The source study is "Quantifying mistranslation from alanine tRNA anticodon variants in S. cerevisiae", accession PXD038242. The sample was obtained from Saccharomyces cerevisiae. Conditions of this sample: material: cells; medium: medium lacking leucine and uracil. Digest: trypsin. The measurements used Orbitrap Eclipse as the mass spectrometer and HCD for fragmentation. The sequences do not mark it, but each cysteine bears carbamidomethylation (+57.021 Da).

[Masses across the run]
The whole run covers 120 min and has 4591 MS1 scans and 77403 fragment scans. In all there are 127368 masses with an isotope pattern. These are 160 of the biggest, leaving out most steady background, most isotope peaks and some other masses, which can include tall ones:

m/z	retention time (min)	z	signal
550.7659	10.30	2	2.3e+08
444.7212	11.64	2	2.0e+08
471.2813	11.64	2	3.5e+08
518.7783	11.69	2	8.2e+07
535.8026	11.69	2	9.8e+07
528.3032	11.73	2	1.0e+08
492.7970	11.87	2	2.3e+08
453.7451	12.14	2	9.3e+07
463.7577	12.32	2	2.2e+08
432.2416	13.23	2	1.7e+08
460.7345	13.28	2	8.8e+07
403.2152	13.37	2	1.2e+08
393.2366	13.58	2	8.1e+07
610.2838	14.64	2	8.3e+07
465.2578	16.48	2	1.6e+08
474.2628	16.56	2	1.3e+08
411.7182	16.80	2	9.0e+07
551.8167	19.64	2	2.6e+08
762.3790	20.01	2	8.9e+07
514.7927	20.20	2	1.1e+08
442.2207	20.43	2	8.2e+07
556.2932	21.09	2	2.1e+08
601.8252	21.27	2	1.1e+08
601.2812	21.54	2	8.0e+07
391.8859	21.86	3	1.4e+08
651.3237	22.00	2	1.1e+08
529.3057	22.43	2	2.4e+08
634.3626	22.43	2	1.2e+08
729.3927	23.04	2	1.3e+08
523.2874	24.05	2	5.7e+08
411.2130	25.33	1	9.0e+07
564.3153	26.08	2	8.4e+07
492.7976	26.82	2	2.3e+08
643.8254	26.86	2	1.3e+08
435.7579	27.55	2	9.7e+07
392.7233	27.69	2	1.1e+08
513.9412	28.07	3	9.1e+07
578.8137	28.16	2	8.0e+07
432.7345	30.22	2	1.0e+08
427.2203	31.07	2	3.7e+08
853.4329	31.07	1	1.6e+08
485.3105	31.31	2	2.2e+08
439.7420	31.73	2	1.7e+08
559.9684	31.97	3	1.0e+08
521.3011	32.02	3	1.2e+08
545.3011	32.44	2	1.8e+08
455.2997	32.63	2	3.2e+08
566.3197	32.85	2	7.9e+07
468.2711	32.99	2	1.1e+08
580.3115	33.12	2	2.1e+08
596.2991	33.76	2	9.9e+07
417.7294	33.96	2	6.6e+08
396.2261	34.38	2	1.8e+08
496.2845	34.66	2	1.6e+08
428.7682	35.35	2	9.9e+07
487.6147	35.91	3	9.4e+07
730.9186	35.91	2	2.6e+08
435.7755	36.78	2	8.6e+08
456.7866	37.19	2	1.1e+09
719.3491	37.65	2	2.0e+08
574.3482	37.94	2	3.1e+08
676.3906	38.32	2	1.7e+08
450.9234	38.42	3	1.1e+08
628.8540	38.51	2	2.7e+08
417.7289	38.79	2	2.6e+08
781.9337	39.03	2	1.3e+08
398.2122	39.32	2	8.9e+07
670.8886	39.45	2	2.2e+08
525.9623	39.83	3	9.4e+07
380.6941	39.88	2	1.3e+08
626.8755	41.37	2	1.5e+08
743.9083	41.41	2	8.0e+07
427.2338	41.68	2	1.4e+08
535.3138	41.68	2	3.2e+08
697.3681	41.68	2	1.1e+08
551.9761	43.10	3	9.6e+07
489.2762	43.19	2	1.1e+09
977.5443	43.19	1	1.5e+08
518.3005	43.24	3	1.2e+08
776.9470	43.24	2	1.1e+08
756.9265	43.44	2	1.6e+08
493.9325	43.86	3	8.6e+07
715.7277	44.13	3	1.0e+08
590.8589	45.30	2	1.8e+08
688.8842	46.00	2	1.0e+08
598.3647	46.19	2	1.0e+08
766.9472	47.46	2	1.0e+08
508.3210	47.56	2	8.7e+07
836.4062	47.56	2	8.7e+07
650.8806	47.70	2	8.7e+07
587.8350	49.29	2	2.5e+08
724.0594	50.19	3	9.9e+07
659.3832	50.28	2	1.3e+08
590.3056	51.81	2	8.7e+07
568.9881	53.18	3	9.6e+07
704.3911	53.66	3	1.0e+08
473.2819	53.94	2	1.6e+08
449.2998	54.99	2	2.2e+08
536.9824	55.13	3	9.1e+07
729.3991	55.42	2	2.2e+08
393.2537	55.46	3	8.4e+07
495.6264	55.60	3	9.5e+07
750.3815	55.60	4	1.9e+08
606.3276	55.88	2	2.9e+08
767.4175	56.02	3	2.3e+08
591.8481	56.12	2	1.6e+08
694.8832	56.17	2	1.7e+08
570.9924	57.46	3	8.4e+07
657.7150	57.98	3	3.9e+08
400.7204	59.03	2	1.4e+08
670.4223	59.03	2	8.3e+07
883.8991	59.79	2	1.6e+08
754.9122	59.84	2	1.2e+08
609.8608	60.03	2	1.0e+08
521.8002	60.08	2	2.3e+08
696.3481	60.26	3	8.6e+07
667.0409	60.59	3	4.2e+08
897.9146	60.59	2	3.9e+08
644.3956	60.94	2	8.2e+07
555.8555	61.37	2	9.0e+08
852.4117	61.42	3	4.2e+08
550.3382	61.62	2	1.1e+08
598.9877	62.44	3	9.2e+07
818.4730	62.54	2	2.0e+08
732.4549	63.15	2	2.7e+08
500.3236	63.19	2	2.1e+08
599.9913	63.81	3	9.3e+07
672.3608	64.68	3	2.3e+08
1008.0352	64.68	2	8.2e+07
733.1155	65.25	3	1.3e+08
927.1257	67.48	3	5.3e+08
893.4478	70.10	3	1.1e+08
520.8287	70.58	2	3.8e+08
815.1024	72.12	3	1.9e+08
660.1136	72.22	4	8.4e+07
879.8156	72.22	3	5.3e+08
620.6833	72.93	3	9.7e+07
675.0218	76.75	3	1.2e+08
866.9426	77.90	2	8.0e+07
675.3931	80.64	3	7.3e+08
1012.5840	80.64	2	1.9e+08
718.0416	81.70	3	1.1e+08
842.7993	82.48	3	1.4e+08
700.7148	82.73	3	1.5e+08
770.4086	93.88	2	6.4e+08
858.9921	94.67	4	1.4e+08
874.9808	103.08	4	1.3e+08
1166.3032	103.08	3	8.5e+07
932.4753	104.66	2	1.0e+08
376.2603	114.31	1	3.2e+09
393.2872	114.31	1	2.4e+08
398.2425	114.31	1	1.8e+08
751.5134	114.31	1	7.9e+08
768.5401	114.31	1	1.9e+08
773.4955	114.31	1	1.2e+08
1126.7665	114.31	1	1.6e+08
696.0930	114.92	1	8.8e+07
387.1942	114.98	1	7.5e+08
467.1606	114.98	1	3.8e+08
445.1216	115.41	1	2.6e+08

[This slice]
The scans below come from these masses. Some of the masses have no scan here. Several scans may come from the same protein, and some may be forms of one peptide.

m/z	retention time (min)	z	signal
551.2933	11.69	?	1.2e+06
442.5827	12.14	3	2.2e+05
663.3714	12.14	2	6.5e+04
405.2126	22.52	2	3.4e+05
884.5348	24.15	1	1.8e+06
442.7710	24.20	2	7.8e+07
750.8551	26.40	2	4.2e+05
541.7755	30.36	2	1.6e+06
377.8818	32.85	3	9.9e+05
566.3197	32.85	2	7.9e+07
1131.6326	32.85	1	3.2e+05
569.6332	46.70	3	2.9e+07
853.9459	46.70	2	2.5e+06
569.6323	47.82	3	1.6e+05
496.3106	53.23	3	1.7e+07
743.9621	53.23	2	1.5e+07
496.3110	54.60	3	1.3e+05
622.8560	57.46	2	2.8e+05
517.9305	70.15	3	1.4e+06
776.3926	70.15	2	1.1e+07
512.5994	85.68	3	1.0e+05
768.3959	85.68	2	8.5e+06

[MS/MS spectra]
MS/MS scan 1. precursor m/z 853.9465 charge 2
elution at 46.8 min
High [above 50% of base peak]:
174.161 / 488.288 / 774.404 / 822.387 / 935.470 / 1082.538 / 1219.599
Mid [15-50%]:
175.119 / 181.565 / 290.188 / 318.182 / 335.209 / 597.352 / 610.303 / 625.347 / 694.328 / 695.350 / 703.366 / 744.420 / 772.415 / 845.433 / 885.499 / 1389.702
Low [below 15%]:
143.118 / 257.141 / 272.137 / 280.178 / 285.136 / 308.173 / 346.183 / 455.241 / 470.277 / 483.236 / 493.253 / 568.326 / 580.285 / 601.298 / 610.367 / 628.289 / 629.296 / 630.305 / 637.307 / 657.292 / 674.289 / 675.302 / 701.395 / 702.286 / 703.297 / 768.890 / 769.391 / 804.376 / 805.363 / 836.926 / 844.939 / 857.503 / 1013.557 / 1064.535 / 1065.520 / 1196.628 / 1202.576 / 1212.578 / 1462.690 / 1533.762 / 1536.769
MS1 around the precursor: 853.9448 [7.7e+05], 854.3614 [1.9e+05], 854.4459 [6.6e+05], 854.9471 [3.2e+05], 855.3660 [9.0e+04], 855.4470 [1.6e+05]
Best candidate: K[+42.0106]FK[+42.0106]HFIQGGSFGNR [fairly high]
Marked peaks:
143.118,a1
175.119,y1
257.141,int. HF-CO
272.137,y2-NH3
280.178,int. K[+42.0106]H-CO
285.136,int. HF
290.188,a2
308.173,int. K[+42.0106]H
318.182,b2
346.183,y3
455.241,int. FK[+42.0106]H
470.277,b3-H2O
488.288,b3
493.253,y4
568.326,int. K[+42.0106]HFI
580.285,y5
597.352,a4
601.298,y11-H2O++
610.303,y11++
625.347,b4
637.307,y6
694.328,y7
695.350,y12++
744.420,a5
768.890,y13++
769.391,y13++ isotope
772.415,b5
804.376,y8-H2O
805.363,y8-NH3
822.387,y8
844.939,parent-H2O++
845.433,parent-NH3++
857.503,a6
885.499,b6
935.470,y9
1013.557,b7
1064.535,y10-H2O
1065.520,y10-NH3
1082.538,y10
1196.628,b10-H2O
1202.576,y11-NH3
1219.599,y11
1389.702,y12
1536.769,y13

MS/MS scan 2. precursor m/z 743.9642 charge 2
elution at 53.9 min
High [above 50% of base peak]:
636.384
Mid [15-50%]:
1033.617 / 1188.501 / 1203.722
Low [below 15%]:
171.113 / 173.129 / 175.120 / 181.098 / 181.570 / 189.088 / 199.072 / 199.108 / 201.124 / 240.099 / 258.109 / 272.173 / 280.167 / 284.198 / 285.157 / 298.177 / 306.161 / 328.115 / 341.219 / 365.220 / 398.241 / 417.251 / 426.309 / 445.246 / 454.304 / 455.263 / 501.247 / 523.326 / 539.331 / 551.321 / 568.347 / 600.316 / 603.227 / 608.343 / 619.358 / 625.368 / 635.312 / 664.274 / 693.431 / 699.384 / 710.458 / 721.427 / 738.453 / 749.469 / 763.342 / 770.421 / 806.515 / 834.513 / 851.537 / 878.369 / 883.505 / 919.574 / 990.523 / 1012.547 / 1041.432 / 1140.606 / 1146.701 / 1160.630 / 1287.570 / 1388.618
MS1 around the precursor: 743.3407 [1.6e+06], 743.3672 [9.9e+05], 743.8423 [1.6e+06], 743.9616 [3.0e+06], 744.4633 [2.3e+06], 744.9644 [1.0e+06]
Best candidate: IK[+42.0106]GINK[+42.0106]IPPK[+42.0106]PR [fairly high]
Marked peaks:
171.113,int. GI
175.120,y1
272.173,y2
284.198,b2
285.157,int. NK[+42.0106]
341.219,b3
365.220,int. PPK[+42.0106]
398.241,int. INK[+42.0106]
426.309,a4
454.304,b4
455.263,int. K[+42.0106]GIN
523.326,b9++
539.331,y4
551.321,b5-NH3
568.347,b5
619.358,y5-NH3
636.384,y5
710.458,a6
721.427,b6-NH3
738.453,b6
749.469,y6
834.513,b7-NH3
851.537,b7
919.574,y7
1033.617,y8
1146.701,y9
1203.722,y10

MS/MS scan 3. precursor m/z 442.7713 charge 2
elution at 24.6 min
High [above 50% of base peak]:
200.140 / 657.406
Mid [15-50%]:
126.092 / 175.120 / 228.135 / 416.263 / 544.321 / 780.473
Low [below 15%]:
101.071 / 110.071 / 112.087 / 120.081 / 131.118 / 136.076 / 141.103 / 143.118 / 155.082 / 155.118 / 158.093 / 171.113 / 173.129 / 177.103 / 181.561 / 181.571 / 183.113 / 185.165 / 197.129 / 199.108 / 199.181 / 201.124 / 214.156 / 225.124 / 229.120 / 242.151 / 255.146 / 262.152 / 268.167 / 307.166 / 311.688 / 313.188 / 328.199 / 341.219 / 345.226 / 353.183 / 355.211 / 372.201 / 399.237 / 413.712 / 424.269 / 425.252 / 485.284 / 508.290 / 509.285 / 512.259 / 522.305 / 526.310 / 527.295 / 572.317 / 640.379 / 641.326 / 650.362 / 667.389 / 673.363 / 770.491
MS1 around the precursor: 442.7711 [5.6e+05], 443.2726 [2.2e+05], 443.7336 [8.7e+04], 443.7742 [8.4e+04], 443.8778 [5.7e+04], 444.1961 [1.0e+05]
Best candidate: NIIQAK[+42.0106]R [high]
Marked peaks:
101.071,imm(Q)
112.087,imm(R-NH3)
126.092,imm(K(ac)-NH3)
143.118,imm(K(ac))
158.093,y1-NH3
175.120,y1
200.140,a2
214.156,int. IQ-CO
228.135,b2
242.151,int. IQ
313.188,int. IQA
328.199,y2-NH3
341.219,b3
345.226,y2
399.237,y3-NH3
416.263,y3
522.305,b5-H2O
526.310,y4-H2O
527.295,y4-NH3
544.321,y4
640.379,y5-NH3
657.406,y5
770.491,y6

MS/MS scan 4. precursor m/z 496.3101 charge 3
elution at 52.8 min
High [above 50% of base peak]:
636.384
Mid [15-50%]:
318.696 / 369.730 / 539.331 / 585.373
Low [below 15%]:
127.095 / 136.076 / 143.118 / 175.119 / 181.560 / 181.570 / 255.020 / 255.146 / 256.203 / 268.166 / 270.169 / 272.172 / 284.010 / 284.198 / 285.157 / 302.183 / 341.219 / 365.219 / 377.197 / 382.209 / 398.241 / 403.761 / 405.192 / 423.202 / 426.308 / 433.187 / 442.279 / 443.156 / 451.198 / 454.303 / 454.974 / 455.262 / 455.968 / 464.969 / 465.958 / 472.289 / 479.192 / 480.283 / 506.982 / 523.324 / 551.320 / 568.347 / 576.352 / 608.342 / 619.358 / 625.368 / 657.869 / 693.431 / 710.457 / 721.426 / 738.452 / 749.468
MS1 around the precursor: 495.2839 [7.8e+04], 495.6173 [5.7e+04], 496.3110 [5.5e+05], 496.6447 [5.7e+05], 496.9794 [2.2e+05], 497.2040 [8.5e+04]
The same neutral mass as scan 2, in a different charge state. The peaks in common include scan 2's b5, b6, b9++, y1, y2, y4, y5 and y6.
Best candidate: IK[+42.0106]GINK[+42.0106]IPPK[+42.0106]PR [medium]
Marked peaks:
143.118,imm(K(ac))
175.119,y1
255.146,y2-NH3
256.203,a2
268.166,int. PK[+42.0106]
270.169,y4++
272.172,y2
284.198,b2
285.157,int. NK[+42.0106]
318.696,y5++
341.219,b3
365.219,int. PPK[+42.0106]
369.730,b6++
398.241,int. INK[+42.0106]
426.308,a4
442.279,y3
454.303,b4
455.262,int. K[+42.0106]GIN
523.324,b9++
539.331,y4
551.320,b5-NH3
568.347,b5
619.358,y5-NH3
636.384,y5
710.457,a6
721.426,b6-NH3
738.452,b6
749.468,y6

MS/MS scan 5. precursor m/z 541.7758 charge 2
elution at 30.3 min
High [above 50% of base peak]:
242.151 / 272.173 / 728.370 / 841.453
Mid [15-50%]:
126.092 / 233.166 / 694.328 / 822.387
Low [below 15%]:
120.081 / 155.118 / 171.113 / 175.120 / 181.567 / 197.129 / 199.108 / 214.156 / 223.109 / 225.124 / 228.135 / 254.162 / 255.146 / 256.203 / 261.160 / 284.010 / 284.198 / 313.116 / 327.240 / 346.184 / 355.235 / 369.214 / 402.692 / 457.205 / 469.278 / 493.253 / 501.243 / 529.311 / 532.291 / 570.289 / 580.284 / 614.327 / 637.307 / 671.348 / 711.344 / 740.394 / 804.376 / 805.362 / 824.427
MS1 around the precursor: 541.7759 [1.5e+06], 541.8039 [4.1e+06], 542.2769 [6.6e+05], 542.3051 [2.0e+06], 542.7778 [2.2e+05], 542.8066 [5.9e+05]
Compared with scan 1, this peptide measures about 624.34 Da lighter. The peaks in common include scan 1's y1, y3, y4, y5, y6, y7 and y8. Moved by the same mass: scan 1's b6 to 261.160 (b2 here).
Best candidate: FIQGGSFGNR [high]
Marked peaks:
120.081,imm(F)
175.120,y1
233.166,a2
261.160,b2
346.184,y3
402.692,y8-H2O++
493.253,y4
580.284,y5
637.307,y6
694.328,y7
804.376,y8-H2O
805.362,y8-NH3
822.387,y8

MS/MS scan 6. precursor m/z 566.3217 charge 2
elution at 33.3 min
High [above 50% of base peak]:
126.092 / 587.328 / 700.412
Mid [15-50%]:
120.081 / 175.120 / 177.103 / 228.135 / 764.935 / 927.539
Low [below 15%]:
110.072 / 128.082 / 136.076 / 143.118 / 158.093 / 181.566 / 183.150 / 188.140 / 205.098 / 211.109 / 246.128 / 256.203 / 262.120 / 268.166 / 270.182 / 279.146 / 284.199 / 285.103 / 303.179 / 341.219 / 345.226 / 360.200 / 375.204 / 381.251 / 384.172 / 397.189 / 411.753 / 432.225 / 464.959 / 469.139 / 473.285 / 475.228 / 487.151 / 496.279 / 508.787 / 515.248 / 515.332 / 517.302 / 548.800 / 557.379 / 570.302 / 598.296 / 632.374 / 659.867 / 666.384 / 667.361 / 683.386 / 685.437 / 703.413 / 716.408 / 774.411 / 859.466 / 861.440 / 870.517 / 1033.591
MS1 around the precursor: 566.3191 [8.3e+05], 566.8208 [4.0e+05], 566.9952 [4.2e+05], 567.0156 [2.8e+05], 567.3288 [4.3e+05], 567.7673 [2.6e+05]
Best candidate: GFGK[+42.0106]INK[+42.0106]QR [fairly high]
Marked peaks:
120.081,imm(F)
126.092,imm(K(ac)-NH3)
143.118,imm(K(ac))
158.093,y1-NH3
175.120,y1
177.103,a2
205.098,b2
228.135,int. GK[+42.0106]
256.203,int. K[+42.0106]I-CO
262.120,b3
284.199,int. K[+42.0106]I
303.179,y2
341.219,int. GK[+42.0106]I
375.204,int. FGK[+42.0106]
432.225,b4
473.285,y3
570.302,y4-NH3
587.328,y4
683.386,y5-NH3
700.412,y5
870.517,y6
927.539,y7

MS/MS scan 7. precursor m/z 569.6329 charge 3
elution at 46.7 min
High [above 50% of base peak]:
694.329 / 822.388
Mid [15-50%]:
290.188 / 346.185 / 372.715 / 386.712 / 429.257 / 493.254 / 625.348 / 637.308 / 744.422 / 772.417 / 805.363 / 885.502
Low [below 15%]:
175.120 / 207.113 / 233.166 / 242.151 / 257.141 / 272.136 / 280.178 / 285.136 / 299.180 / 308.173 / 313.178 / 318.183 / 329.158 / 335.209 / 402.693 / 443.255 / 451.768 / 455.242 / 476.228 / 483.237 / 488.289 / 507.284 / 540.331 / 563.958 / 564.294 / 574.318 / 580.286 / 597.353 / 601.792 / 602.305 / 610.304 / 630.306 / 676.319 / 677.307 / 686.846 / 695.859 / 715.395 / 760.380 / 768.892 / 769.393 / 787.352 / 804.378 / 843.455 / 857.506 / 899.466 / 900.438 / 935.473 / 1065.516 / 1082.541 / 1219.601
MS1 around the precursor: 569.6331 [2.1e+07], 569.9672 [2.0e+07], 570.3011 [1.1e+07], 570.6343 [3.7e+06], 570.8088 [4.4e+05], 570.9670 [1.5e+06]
The same neutral mass as scan 1, in a different charge state and at about the same time. Shared peaks include that scan's y6, y7, y8, y9, y10, y11, y11++ and y13++.
Best candidate: K[+42.0106]FK[+42.0106]HFIQGGSFGNR [fairly high]; [+42.0106]-KFK[+42.0106]HFIQGGSFGNR [very low]
Marked peaks (first sequence):
175.120,y1
242.151,int. IQ
257.141,int. HF-CO
272.136,y2-NH3
280.178,int. K[+42.0106]H-CO
285.136,int. HF
290.188,a2
308.173,int. K[+42.0106]H
313.178,b4++
318.183,b2
329.158,y3-NH3
346.185,y3
386.712,b5++
402.693,y8-H2O++
443.255,b6++
455.242,int. FK[+42.0106]H
476.228,y4-NH3
488.289,b3
493.254,y4
507.284,b7++
563.958,parent-NH3+++
564.294,parent-NH3+++ isotope
580.286,y5
597.353,a4
601.792,y11-NH3++
610.304,y11++
625.348,b4
637.308,y6
676.319,y7-H2O
677.307,y7-NH3
686.846,y12-NH3++
694.329,y7
744.422,a5
760.380,y13-NH3++
768.892,y13++
769.393,y13++ isotope
772.417,b5
804.378,y8-H2O
805.363,y8-NH3
822.388,y8
857.506,a6
885.502,b6
935.473,y9
1065.516,y10-NH3
1082.541,y10
1219.601,y11

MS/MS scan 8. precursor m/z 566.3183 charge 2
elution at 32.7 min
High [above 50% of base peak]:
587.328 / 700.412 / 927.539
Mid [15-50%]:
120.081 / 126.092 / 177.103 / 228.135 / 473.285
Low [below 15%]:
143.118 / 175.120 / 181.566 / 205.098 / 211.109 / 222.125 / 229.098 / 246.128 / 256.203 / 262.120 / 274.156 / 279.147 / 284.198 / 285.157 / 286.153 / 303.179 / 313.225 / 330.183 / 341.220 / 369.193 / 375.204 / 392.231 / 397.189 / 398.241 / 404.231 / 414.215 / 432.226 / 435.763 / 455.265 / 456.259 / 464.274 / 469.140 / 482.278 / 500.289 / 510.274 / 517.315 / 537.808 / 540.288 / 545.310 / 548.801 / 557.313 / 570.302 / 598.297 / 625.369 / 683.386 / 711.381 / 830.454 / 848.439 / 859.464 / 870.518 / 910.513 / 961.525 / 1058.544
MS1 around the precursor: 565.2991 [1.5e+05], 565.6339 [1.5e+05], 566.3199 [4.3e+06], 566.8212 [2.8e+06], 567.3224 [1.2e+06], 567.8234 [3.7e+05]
The same precursor as scan 6. Shared peaks include that scan's b4, y1, y2, y3, y4, y5, y6 and y7.
Best candidate: GFGK[+42.0106]INK[+42.0106]QR [fairly high]
Marked peaks:
120.081,imm(F)
126.092,imm(K(ac)-NH3)
143.118,imm(K(ac))
175.120,y1
177.103,a2
205.098,b2
228.135,int. GK[+42.0106]
256.203,int. K[+42.0106]I-CO
262.120,b3
284.198,int. K[+42.0106]I
285.157,int. NK[+42.0106]
286.153,y2-NH3
303.179,y2
330.183,b6++
341.220,int. GK[+42.0106]I
375.204,int. FGK[+42.0106]
398.241,int. K[+42.0106]IN
404.231,a4
414.215,b4-H2O
432.226,b4
435.763,y6++
455.265,int. GK[+42.0106]IN
456.259,y3-NH3
464.274,y7++
473.285,y3
517.315,a5
537.808,y8++
545.310,b5
557.313,parent-H2O++
570.302,y4-NH3
587.328,y4
683.386,y5-NH3
700.412,y5
870.518,y6
910.513,y7-NH3
927.539,y7

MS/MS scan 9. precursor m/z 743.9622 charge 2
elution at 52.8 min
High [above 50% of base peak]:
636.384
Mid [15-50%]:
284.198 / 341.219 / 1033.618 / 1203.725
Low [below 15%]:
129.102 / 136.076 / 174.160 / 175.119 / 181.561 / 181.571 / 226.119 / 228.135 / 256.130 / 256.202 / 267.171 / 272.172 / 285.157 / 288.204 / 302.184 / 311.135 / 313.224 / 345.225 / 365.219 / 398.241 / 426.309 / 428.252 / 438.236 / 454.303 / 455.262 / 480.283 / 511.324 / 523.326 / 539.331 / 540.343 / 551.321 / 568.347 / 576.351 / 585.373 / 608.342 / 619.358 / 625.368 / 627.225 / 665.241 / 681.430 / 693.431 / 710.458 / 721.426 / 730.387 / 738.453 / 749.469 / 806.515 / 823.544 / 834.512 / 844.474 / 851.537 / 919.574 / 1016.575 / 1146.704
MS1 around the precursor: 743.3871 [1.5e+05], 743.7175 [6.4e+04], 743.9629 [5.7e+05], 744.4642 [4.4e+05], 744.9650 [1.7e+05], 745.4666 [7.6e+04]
Same precursor as scan 2. Shared peaks include scan 2's y2, y4, y5, y6, y7, y8, y9 and y10.
Best candidate: IK[+42.0106]GINK[+42.0106]IPPK[+42.0106]PR [fairly high]
Marked peaks:
175.119,y1
228.135,int. K[+42.0106]G
256.202,a2
267.171,b2-NH3
272.172,y2
284.198,b2
285.157,int. NK[+42.0106]
313.224,a3
341.219,b3
365.219,int. PPK[+42.0106]
398.241,int. INK[+42.0106]
426.309,a4
454.303,b4
455.262,int. K[+42.0106]GIN
511.324,int. INK[+42.0106]I
523.326,b9++
539.331,y4
551.321,b5-NH3
568.347,b5
619.358,y5-NH3
636.384,y5
710.458,a6
721.426,b6-NH3
738.453,b6
749.469,y6
823.544,a7
834.512,b7-NH3
851.537,b7
919.574,y7
1033.618,y8
1146.704,y9
1203.725,y10

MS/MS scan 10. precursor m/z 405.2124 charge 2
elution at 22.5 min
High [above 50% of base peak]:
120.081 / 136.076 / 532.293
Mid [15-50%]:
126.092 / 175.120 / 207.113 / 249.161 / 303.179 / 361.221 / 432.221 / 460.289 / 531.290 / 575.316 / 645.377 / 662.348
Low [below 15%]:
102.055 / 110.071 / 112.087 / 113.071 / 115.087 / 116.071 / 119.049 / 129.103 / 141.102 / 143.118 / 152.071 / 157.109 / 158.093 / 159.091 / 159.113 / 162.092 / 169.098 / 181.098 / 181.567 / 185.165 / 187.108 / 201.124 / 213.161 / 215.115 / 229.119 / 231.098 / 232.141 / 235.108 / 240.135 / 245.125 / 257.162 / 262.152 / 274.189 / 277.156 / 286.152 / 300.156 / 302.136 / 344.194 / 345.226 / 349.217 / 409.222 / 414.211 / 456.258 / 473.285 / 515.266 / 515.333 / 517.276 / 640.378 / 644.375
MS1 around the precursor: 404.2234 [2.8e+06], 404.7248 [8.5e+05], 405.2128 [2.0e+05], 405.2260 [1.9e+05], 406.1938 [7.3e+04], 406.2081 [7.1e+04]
Best candidate: FSDVSVR [high]
Marked peaks:
112.087,imm(R-NH3)
120.081,imm(F)
157.109,y1-H2O
158.093,y1-NH3
175.120,y1
207.113,a2
235.108,b2
257.162,y2-NH3
274.189,y2
302.136,int. SDV
344.194,y3-NH3
361.221,y3
460.289,y4
575.316,y5
662.348,y6
Probable second peptide in the scan: YLVEAGR (2+, m/z 404.22): y2 232.141, b2 277.156, y3 303.179, y4 432.221, y5 531.290, y6 644.375

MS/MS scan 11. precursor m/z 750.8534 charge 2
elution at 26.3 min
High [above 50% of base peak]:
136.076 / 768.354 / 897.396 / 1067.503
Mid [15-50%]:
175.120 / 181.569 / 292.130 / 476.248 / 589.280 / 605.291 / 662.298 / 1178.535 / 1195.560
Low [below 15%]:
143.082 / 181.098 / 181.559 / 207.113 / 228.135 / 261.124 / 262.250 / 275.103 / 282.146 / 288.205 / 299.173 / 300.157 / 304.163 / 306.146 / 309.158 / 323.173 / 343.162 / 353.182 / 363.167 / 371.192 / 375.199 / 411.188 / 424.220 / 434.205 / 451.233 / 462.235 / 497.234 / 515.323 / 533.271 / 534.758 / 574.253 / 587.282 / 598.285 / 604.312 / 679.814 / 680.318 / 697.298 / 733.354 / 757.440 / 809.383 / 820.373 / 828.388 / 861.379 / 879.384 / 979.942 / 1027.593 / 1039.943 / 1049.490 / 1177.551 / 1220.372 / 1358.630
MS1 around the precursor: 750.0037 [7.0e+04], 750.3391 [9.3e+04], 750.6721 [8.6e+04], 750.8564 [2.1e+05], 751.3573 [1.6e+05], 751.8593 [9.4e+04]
Best candidate: AAYQK[+42.0106]EYETAER [high]
Marked peaks:
136.076,imm(Y)
143.082,b2
175.120,y1
282.146,int. K[+42.0106]E-H2O
292.130,int. YQ
299.173,int. QK[+42.0106]
300.157,int. K[+42.0106]E
304.163,y2
306.146,b3
363.167,int. AYQ
375.199,y3
434.205,b4
462.235,int. YQK[+42.0106]
476.248,y4
533.271,int. AYQK[+42.0106]
587.282,b5-NH3
589.280,y9-H2O++
598.285,y9++
604.312,b5
605.291,y5
679.814,y10++
680.318,y10++ isotope
733.354,b6
768.354,y6
879.384,b7-NH3
897.396,y7
1049.490,y8-H2O
1067.503,y8
1177.551,y9-H2O
1178.535,y9-NH3
1195.560,y9
1358.630,y10

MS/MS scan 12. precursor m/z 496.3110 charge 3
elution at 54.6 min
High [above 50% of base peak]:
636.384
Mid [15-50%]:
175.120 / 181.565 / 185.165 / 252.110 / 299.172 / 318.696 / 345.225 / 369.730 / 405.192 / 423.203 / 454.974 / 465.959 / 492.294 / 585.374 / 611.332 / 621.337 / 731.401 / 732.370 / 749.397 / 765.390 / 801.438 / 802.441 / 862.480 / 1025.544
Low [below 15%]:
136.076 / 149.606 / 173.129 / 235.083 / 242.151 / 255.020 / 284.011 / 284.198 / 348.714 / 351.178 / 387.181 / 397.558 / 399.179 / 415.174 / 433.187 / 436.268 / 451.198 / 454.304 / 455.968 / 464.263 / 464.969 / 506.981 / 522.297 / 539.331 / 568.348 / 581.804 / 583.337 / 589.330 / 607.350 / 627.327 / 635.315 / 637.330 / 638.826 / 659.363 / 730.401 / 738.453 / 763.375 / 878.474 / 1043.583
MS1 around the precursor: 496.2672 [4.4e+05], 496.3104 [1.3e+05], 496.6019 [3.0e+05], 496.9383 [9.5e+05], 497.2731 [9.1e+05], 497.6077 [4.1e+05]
Same neutral mass as scan 9, at another charge, but 2 min later. Shared peaks include that scan's b2, b4, b5, b6, y1, y4 and y5.
Best candidate: IK[+42.0106]GINK[+42.0106]IPPK[+42.0106]PR [medium]
Marked peaks:
175.120,y1
284.198,b2
318.696,y5++
369.730,b6++
454.304,b4
539.331,y4
568.348,b5
636.384,y5
738.453,b6

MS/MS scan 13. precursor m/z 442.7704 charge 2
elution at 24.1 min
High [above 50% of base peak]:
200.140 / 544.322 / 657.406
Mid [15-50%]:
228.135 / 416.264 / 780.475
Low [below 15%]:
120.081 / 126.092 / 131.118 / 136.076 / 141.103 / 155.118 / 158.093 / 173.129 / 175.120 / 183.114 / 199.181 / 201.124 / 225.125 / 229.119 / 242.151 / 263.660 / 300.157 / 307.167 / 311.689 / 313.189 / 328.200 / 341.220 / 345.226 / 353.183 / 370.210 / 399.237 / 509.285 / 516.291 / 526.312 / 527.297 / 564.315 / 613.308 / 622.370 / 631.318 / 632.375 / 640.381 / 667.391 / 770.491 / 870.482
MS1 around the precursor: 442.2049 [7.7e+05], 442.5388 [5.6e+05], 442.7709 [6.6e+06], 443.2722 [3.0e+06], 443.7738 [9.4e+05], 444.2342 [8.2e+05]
The same precursor as scan 3. Shared peaks include that scan's b2, b3, y1, y2, y3, y4, y5 and y6.
Best candidate: NIIQAK[+42.0106]R [high]
Marked peaks:
126.092,imm(K(ac)-NH3)
158.093,y1-NH3
175.120,y1
200.140,a2
228.135,b2
242.151,int. IQ
313.189,int. IQA
328.200,y2-NH3
341.220,b3
345.226,y2
370.210,int. QAK[+42.0106]
399.237,y3-NH3
416.264,y3
526.312,y4-H2O
527.297,y4-NH3
544.322,y4
640.381,y5-NH3
657.406,y5
770.491,y6

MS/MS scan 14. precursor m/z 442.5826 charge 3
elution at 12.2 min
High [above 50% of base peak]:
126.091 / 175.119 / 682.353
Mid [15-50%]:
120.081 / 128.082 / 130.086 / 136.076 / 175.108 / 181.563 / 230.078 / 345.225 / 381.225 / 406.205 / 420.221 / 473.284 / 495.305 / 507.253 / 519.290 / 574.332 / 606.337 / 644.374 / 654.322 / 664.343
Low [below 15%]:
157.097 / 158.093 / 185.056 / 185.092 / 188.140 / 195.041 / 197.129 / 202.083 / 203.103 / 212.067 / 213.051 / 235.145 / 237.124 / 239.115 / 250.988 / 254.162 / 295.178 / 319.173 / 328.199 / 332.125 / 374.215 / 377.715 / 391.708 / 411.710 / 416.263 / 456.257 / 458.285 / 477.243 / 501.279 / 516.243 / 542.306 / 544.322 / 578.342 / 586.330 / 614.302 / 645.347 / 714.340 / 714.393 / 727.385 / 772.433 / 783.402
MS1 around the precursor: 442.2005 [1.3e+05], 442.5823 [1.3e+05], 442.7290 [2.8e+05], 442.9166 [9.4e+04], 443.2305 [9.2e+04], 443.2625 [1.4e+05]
Best candidate: ELRPQQTQK[+42.0106]R [high]
Marked peaks:
126.091,imm(K(ac)-NH3)
158.093,y1-NH3
175.119,y1
328.199,y2-NH3
345.225,y2
381.225,b3-H2O
456.257,y3-NH3
473.284,y3
542.306,y8++
574.332,y4
606.337,b5-H2O

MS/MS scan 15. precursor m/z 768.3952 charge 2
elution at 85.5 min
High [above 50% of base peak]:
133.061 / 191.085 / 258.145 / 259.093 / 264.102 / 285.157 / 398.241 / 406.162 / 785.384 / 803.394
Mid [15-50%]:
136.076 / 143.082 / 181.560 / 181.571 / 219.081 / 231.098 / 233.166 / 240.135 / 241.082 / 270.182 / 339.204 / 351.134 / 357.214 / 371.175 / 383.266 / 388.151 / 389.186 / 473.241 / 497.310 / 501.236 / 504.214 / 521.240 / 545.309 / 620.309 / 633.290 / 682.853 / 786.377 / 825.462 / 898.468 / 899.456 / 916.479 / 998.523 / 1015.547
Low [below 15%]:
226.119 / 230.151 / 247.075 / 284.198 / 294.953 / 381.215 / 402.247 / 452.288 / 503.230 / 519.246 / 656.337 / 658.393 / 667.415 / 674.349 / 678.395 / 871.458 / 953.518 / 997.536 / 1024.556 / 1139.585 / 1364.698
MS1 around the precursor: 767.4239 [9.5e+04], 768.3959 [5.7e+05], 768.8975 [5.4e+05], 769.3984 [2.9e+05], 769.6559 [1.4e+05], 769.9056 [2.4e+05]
Best candidate: EEFINK[+42.0106]LVK[+42.0106]SMN [fairly high]
Marked peaks:
133.061,y1
191.085,int. SM-CO
219.081,int. SM
230.151,int. K[+42.0106]S-CO
231.098,a2
240.135,int. K[+42.0106]S-H2O
241.082,b2-H2O
247.075,y2-NH3
258.145,int. K[+42.0106]S
259.093,b2
264.102,y2
270.182,int. VK[+42.0106]
284.198,int. K[+42.0106]L
285.157,int. NK[+42.0106]
339.204,int. VK[+42.0106]S-H2O
351.134,y3
357.214,int. VK[+42.0106]S
371.175,int. K[+42.0106]SM-H2O
383.266,int. K[+42.0106]LV
388.151,b3-H2O
389.186,int. K[+42.0106]SM
398.241,int. INK[+42.0106]
406.162,b3
497.310,int. NK[+42.0106]LV
501.236,b4-H2O
503.230,y4-H2O
504.214,y4-NH3
519.246,b4
521.240,y4
545.309,int. FINK[+42.0106]
620.309,y5
633.290,b5
785.384,b6-H2O
803.394,b6
898.468,b7-H2O
899.456,b7-NH3
916.479,b7
997.536,b8-H2O
998.523,b8-NH3
1015.547,b8

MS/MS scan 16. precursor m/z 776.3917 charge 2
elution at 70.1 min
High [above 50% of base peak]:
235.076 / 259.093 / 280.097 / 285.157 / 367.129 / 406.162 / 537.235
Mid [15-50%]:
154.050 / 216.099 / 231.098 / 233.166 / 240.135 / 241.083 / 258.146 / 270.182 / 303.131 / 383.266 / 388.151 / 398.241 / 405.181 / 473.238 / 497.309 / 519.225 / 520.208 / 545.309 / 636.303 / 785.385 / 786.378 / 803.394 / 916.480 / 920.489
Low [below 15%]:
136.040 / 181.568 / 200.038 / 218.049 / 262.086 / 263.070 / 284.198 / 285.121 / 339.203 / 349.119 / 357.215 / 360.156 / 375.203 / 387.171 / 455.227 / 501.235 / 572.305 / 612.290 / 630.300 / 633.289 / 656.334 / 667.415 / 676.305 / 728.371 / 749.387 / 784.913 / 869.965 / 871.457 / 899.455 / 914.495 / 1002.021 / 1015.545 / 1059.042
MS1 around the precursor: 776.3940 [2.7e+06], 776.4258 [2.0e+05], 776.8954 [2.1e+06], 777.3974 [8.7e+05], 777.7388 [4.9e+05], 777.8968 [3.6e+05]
Compared with scan 15, the neutral mass is about 15.99 Da heavier. The peaks in common include that scan's b2, b3, b5, b6, b7 and b8. Moved by the same mass: scan 15's y2 to 280.097, y3 to 367.129, y4 to 537.235, y5 to 636.303.
Best candidate: EEFINK[+42.0106]LVK[+42.0106]SM[+15.9949]N [fairly high]
Marked peaks:
216.099,y2-CH4SO
231.098,a2
235.076,int. SM[+15.9949]
240.135,int. K[+42.0106]S-H2O
241.083,b2-H2O
258.146,int. K[+42.0106]S
259.093,b2
262.086,y2-H2O
263.070,y2-NH3
270.182,int. VK[+42.0106]
280.097,y2
284.198,int. K[+42.0106]L
285.157,int. NK[+42.0106]
303.131,y3-CH4SO
339.203,int. VK[+42.0106]S-H2O
349.119,y3-H2O
357.215,int. VK[+42.0106]S
367.129,y3
375.203,int. FIN
383.266,int. K[+42.0106]LV
387.171,int. K[+42.0106]SM[+15.9949]-H2O
388.151,b3-H2O
398.241,int. INK[+42.0106]
405.181,int. K[+42.0106]SM[+15.9949]
406.162,b3
473.238,y4-CH4SO
497.309,int. NK[+42.0106]LV
501.235,b4-H2O
519.225,y4-H2O
520.208,y4-NH3
537.235,y4
545.309,int. FINK[+42.0106]
572.305,y5-CH4SO
633.289,b5
636.303,y5
749.387,y6
785.385,b6-H2O
803.394,b6
899.455,b7-NH3
916.480,b7
1015.545,b8

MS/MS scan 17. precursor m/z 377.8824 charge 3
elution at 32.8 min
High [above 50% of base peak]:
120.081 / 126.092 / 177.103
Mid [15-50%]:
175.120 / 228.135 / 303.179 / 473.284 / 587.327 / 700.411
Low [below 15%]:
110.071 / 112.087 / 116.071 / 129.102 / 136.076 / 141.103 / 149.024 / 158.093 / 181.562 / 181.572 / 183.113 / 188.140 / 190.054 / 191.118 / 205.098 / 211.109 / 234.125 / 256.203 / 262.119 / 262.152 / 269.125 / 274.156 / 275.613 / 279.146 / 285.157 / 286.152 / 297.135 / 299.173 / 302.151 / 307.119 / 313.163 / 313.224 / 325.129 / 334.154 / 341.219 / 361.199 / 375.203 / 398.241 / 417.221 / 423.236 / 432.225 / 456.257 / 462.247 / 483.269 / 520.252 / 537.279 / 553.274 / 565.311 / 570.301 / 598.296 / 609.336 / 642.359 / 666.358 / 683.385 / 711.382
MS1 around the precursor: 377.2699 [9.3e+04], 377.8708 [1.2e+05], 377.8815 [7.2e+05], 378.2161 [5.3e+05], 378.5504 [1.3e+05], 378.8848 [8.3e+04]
The same neutral mass as scan 8, at another charge and at about the same time. The peaks in common include that scan's b2, b3, b4, y1, y2, y3, y4 and y5.
Best candidate: GFGK[+42.0106]INK[+42.0106]QR [fairly high]
Marked peaks:
112.087,imm(R-NH3)
120.081,imm(F)
126.092,imm(K(ac)-NH3)
158.093,y1-NH3
175.120,y1
177.103,a2
205.098,b2
228.135,int. GK[+42.0106]
234.125,a3
262.119,b3
285.157,int. NK[+42.0106]
286.152,y2-NH3
299.173,int. K[+42.0106]Q
303.179,y2
341.219,int. GK[+42.0106]I
375.203,int. FGK[+42.0106]
398.241,int. K[+42.0106]IN
432.225,b4
456.257,y3-NH3
473.284,y3
570.301,y4-NH3
587.327,y4
683.385,y5-NH3
700.411,y5

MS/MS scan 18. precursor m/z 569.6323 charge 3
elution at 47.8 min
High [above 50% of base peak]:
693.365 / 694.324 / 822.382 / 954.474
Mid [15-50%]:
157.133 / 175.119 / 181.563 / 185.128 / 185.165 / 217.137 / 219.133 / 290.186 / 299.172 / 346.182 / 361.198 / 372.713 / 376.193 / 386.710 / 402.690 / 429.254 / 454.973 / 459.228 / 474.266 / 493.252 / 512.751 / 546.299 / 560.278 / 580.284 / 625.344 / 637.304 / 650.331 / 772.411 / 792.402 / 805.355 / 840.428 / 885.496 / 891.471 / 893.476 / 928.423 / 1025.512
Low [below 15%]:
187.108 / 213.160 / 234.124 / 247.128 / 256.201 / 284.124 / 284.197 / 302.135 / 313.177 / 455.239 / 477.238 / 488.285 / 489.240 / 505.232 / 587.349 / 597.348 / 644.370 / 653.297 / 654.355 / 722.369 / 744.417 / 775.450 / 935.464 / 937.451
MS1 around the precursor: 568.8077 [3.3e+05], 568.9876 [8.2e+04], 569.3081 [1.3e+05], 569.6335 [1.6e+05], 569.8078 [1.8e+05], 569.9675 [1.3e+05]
Same precursor as scan 7. Recurring here: that scan's y1, y3, y4, y5, y6, y7, y8 and y9.
Best candidate: K[+42.0106]FK[+42.0106]HFIQGGSFGNR [fairly high]
Marked peaks:
175.119,y1
247.128,y4++
290.186,a2
299.172,int. IQG
313.177,b4++
346.182,y3
386.710,b5++
402.690,y8-H2O++
455.239,int. FK[+42.0106]H
459.228,y9-H2O++
488.285,b3
493.252,y4
580.284,y5
597.348,a4
625.344,b4
637.304,y6
694.324,y7
744.417,a5
772.411,b5
805.355,y8-NH3
822.382,y8
885.496,b6
935.464,y9

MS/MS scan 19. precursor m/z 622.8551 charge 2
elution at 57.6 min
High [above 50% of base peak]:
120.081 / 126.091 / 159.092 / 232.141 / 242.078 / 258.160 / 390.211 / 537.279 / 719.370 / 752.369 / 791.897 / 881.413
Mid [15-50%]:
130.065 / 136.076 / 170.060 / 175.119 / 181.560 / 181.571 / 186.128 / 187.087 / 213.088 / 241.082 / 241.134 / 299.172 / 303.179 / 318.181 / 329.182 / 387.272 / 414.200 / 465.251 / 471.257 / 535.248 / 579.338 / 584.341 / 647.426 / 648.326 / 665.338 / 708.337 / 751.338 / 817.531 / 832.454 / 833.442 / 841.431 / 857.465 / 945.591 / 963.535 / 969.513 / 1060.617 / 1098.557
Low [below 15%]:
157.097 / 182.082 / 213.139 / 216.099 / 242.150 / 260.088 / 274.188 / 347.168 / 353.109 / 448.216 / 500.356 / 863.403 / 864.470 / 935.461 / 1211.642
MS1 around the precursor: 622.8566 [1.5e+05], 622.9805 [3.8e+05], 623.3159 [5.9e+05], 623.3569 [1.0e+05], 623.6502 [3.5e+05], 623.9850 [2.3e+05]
Best candidate: SPDQK[+42.0106]FIVIR [high]
Marked peaks:
120.081,imm(F)
126.091,imm(K(ac)-NH3)
157.097,a2
175.119,y1
387.272,y3
500.356,y4
579.338,y9++
647.426,y5
817.531,y6
945.591,y7
1060.617,y8

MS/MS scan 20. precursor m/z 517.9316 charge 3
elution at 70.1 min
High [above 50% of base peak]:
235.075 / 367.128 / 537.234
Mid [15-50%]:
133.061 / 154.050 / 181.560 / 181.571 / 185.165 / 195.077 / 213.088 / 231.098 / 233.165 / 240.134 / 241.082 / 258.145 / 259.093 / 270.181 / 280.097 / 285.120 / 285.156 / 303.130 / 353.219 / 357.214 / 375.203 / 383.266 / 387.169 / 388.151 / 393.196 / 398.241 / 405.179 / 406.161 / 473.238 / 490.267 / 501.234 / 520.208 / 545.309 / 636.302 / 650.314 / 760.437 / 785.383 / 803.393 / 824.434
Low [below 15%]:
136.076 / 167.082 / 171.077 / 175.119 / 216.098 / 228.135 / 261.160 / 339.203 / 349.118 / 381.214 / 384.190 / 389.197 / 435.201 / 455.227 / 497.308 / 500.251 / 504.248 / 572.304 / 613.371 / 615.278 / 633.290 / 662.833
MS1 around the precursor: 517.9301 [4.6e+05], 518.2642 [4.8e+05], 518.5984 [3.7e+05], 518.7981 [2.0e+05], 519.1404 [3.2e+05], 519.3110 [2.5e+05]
The same neutral mass as scan 16, in a different charge state and at about the same time. Shared peaks include that scan's b2, b3, b5, b6, y2, y3, y4 and y5.
Best candidate: EEFINK[+42.0106]LVK[+42.0106]SM[+15.9949]N [fairly high]
Marked peaks:
133.061,y1
216.098,y2-CH4SO
231.098,a2
241.082,b2-H2O
259.093,b2
280.097,y2
303.130,y3-CH4SO
339.203,int. VK[+42.0106]S-H2O
349.118,y3-H2O
357.214,int. VK[+42.0106]S
367.128,y3
375.203,int. FIN
383.266,int. K[+42.0106]LV
387.169,int. K[+42.0106]SM[+15.9949]-H2O
388.151,b3-H2O
393.196,b6-H2O++
398.241,int. INK[+42.0106]
405.179,int. K[+42.0106]SM[+15.9949]
406.161,b3
473.238,y4-CH4SO
497.308,int. NK[+42.0106]LV
501.234,b4-H2O
504.248,int. EFIN
520.208,y4-NH3
537.234,y4
545.309,int. FINK[+42.0106]
572.304,y5-CH4SO
615.278,b5-H2O
633.290,b5
636.302,y5
785.383,b6-H2O
803.393,b6

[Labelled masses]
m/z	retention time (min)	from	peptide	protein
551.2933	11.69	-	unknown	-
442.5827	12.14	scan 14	ELRPQQTQK[+42.0106]R	DSC3
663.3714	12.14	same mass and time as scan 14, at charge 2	ELRPQQTQK[+42.0106]R	DSC3
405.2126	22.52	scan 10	FSDVSVR	DSC3
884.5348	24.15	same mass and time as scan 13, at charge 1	NIIQAK[+42.0106]R	RPL7A (or a close relative)
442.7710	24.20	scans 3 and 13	NIIQAK[+42.0106]R	RPL7A (or a close relative)
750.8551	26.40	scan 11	AAYQK[+42.0106]EYETAER	RPL7A (or a close relative)
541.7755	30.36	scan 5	FIQGGSFGNR	RPL7A (or a close relative)
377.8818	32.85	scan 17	GFGK[+42.0106]INK[+42.0106]QR	RPL7A (or a close relative)
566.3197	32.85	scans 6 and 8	GFGK[+42.0106]INK[+42.0106]QR	RPL7A (or a close relative)
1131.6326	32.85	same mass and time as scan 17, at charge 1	GFGK[+42.0106]INK[+42.0106]QR	RPL7A (or a close relative)
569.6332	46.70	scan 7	K[+42.0106]FK[+42.0106]HFIQGGSFGNR (site uncertain)	RPL7A (or a close relative)
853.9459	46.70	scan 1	K[+42.0106]FK[+42.0106]HFIQGGSFGNR	RPL7A (or a close relative)
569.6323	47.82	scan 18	K[+42.0106]FK[+42.0106]HFIQGGSFGNR	RPL7A (or a close relative)
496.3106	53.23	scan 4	IK[+42.0106]GINK[+42.0106]IPPK[+42.0106]PR (uncertain)	RPL7A (or a close relative), if the peptide is right
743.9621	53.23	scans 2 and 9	IK[+42.0106]GINK[+42.0106]IPPK[+42.0106]PR	RPL7A (or a close relative)
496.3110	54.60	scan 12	IK[+42.0106]GINK[+42.0106]IPPK[+42.0106]PR (uncertain)	RPL7A (or a close relative), if the peptide is right
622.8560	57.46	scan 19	SPDQK[+42.0106]FIVIR	DSC3
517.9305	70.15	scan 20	EEFINK[+42.0106]LVK[+42.0106]SM[+15.9949]N	RPL7A
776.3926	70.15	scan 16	EEFINK[+42.0106]LVK[+42.0106]SM[+15.9949]N	RPL7A
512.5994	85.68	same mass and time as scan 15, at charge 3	EEFINK[+42.0106]LVK[+42.0106]SMN	RPL7A
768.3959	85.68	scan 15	EEFINK[+42.0106]LVK[+42.0106]SMN	RPL7A

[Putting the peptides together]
- Scans 1, 2, 3, 5, 6, 7, 8, 9, 11, 13, 15, 16, 17, 18 and 20: 7 peptides of Large ribosomal subunit protein uL30A (RPL7A, P05737). These scans cover residues 49-67, 89-100, 152-160 and 219-244 of its 244 residues. 6 of the peptides could also come from a close relative. Scans 4 and 12 may belong here too.
- Scans 10, 14 and 19: 3 peptides of DSC E3 ubiquitin ligase complex subunit 3 (DSC3, Q12015). These scans cover residues 20-36 and 61-70 of its 292 residues.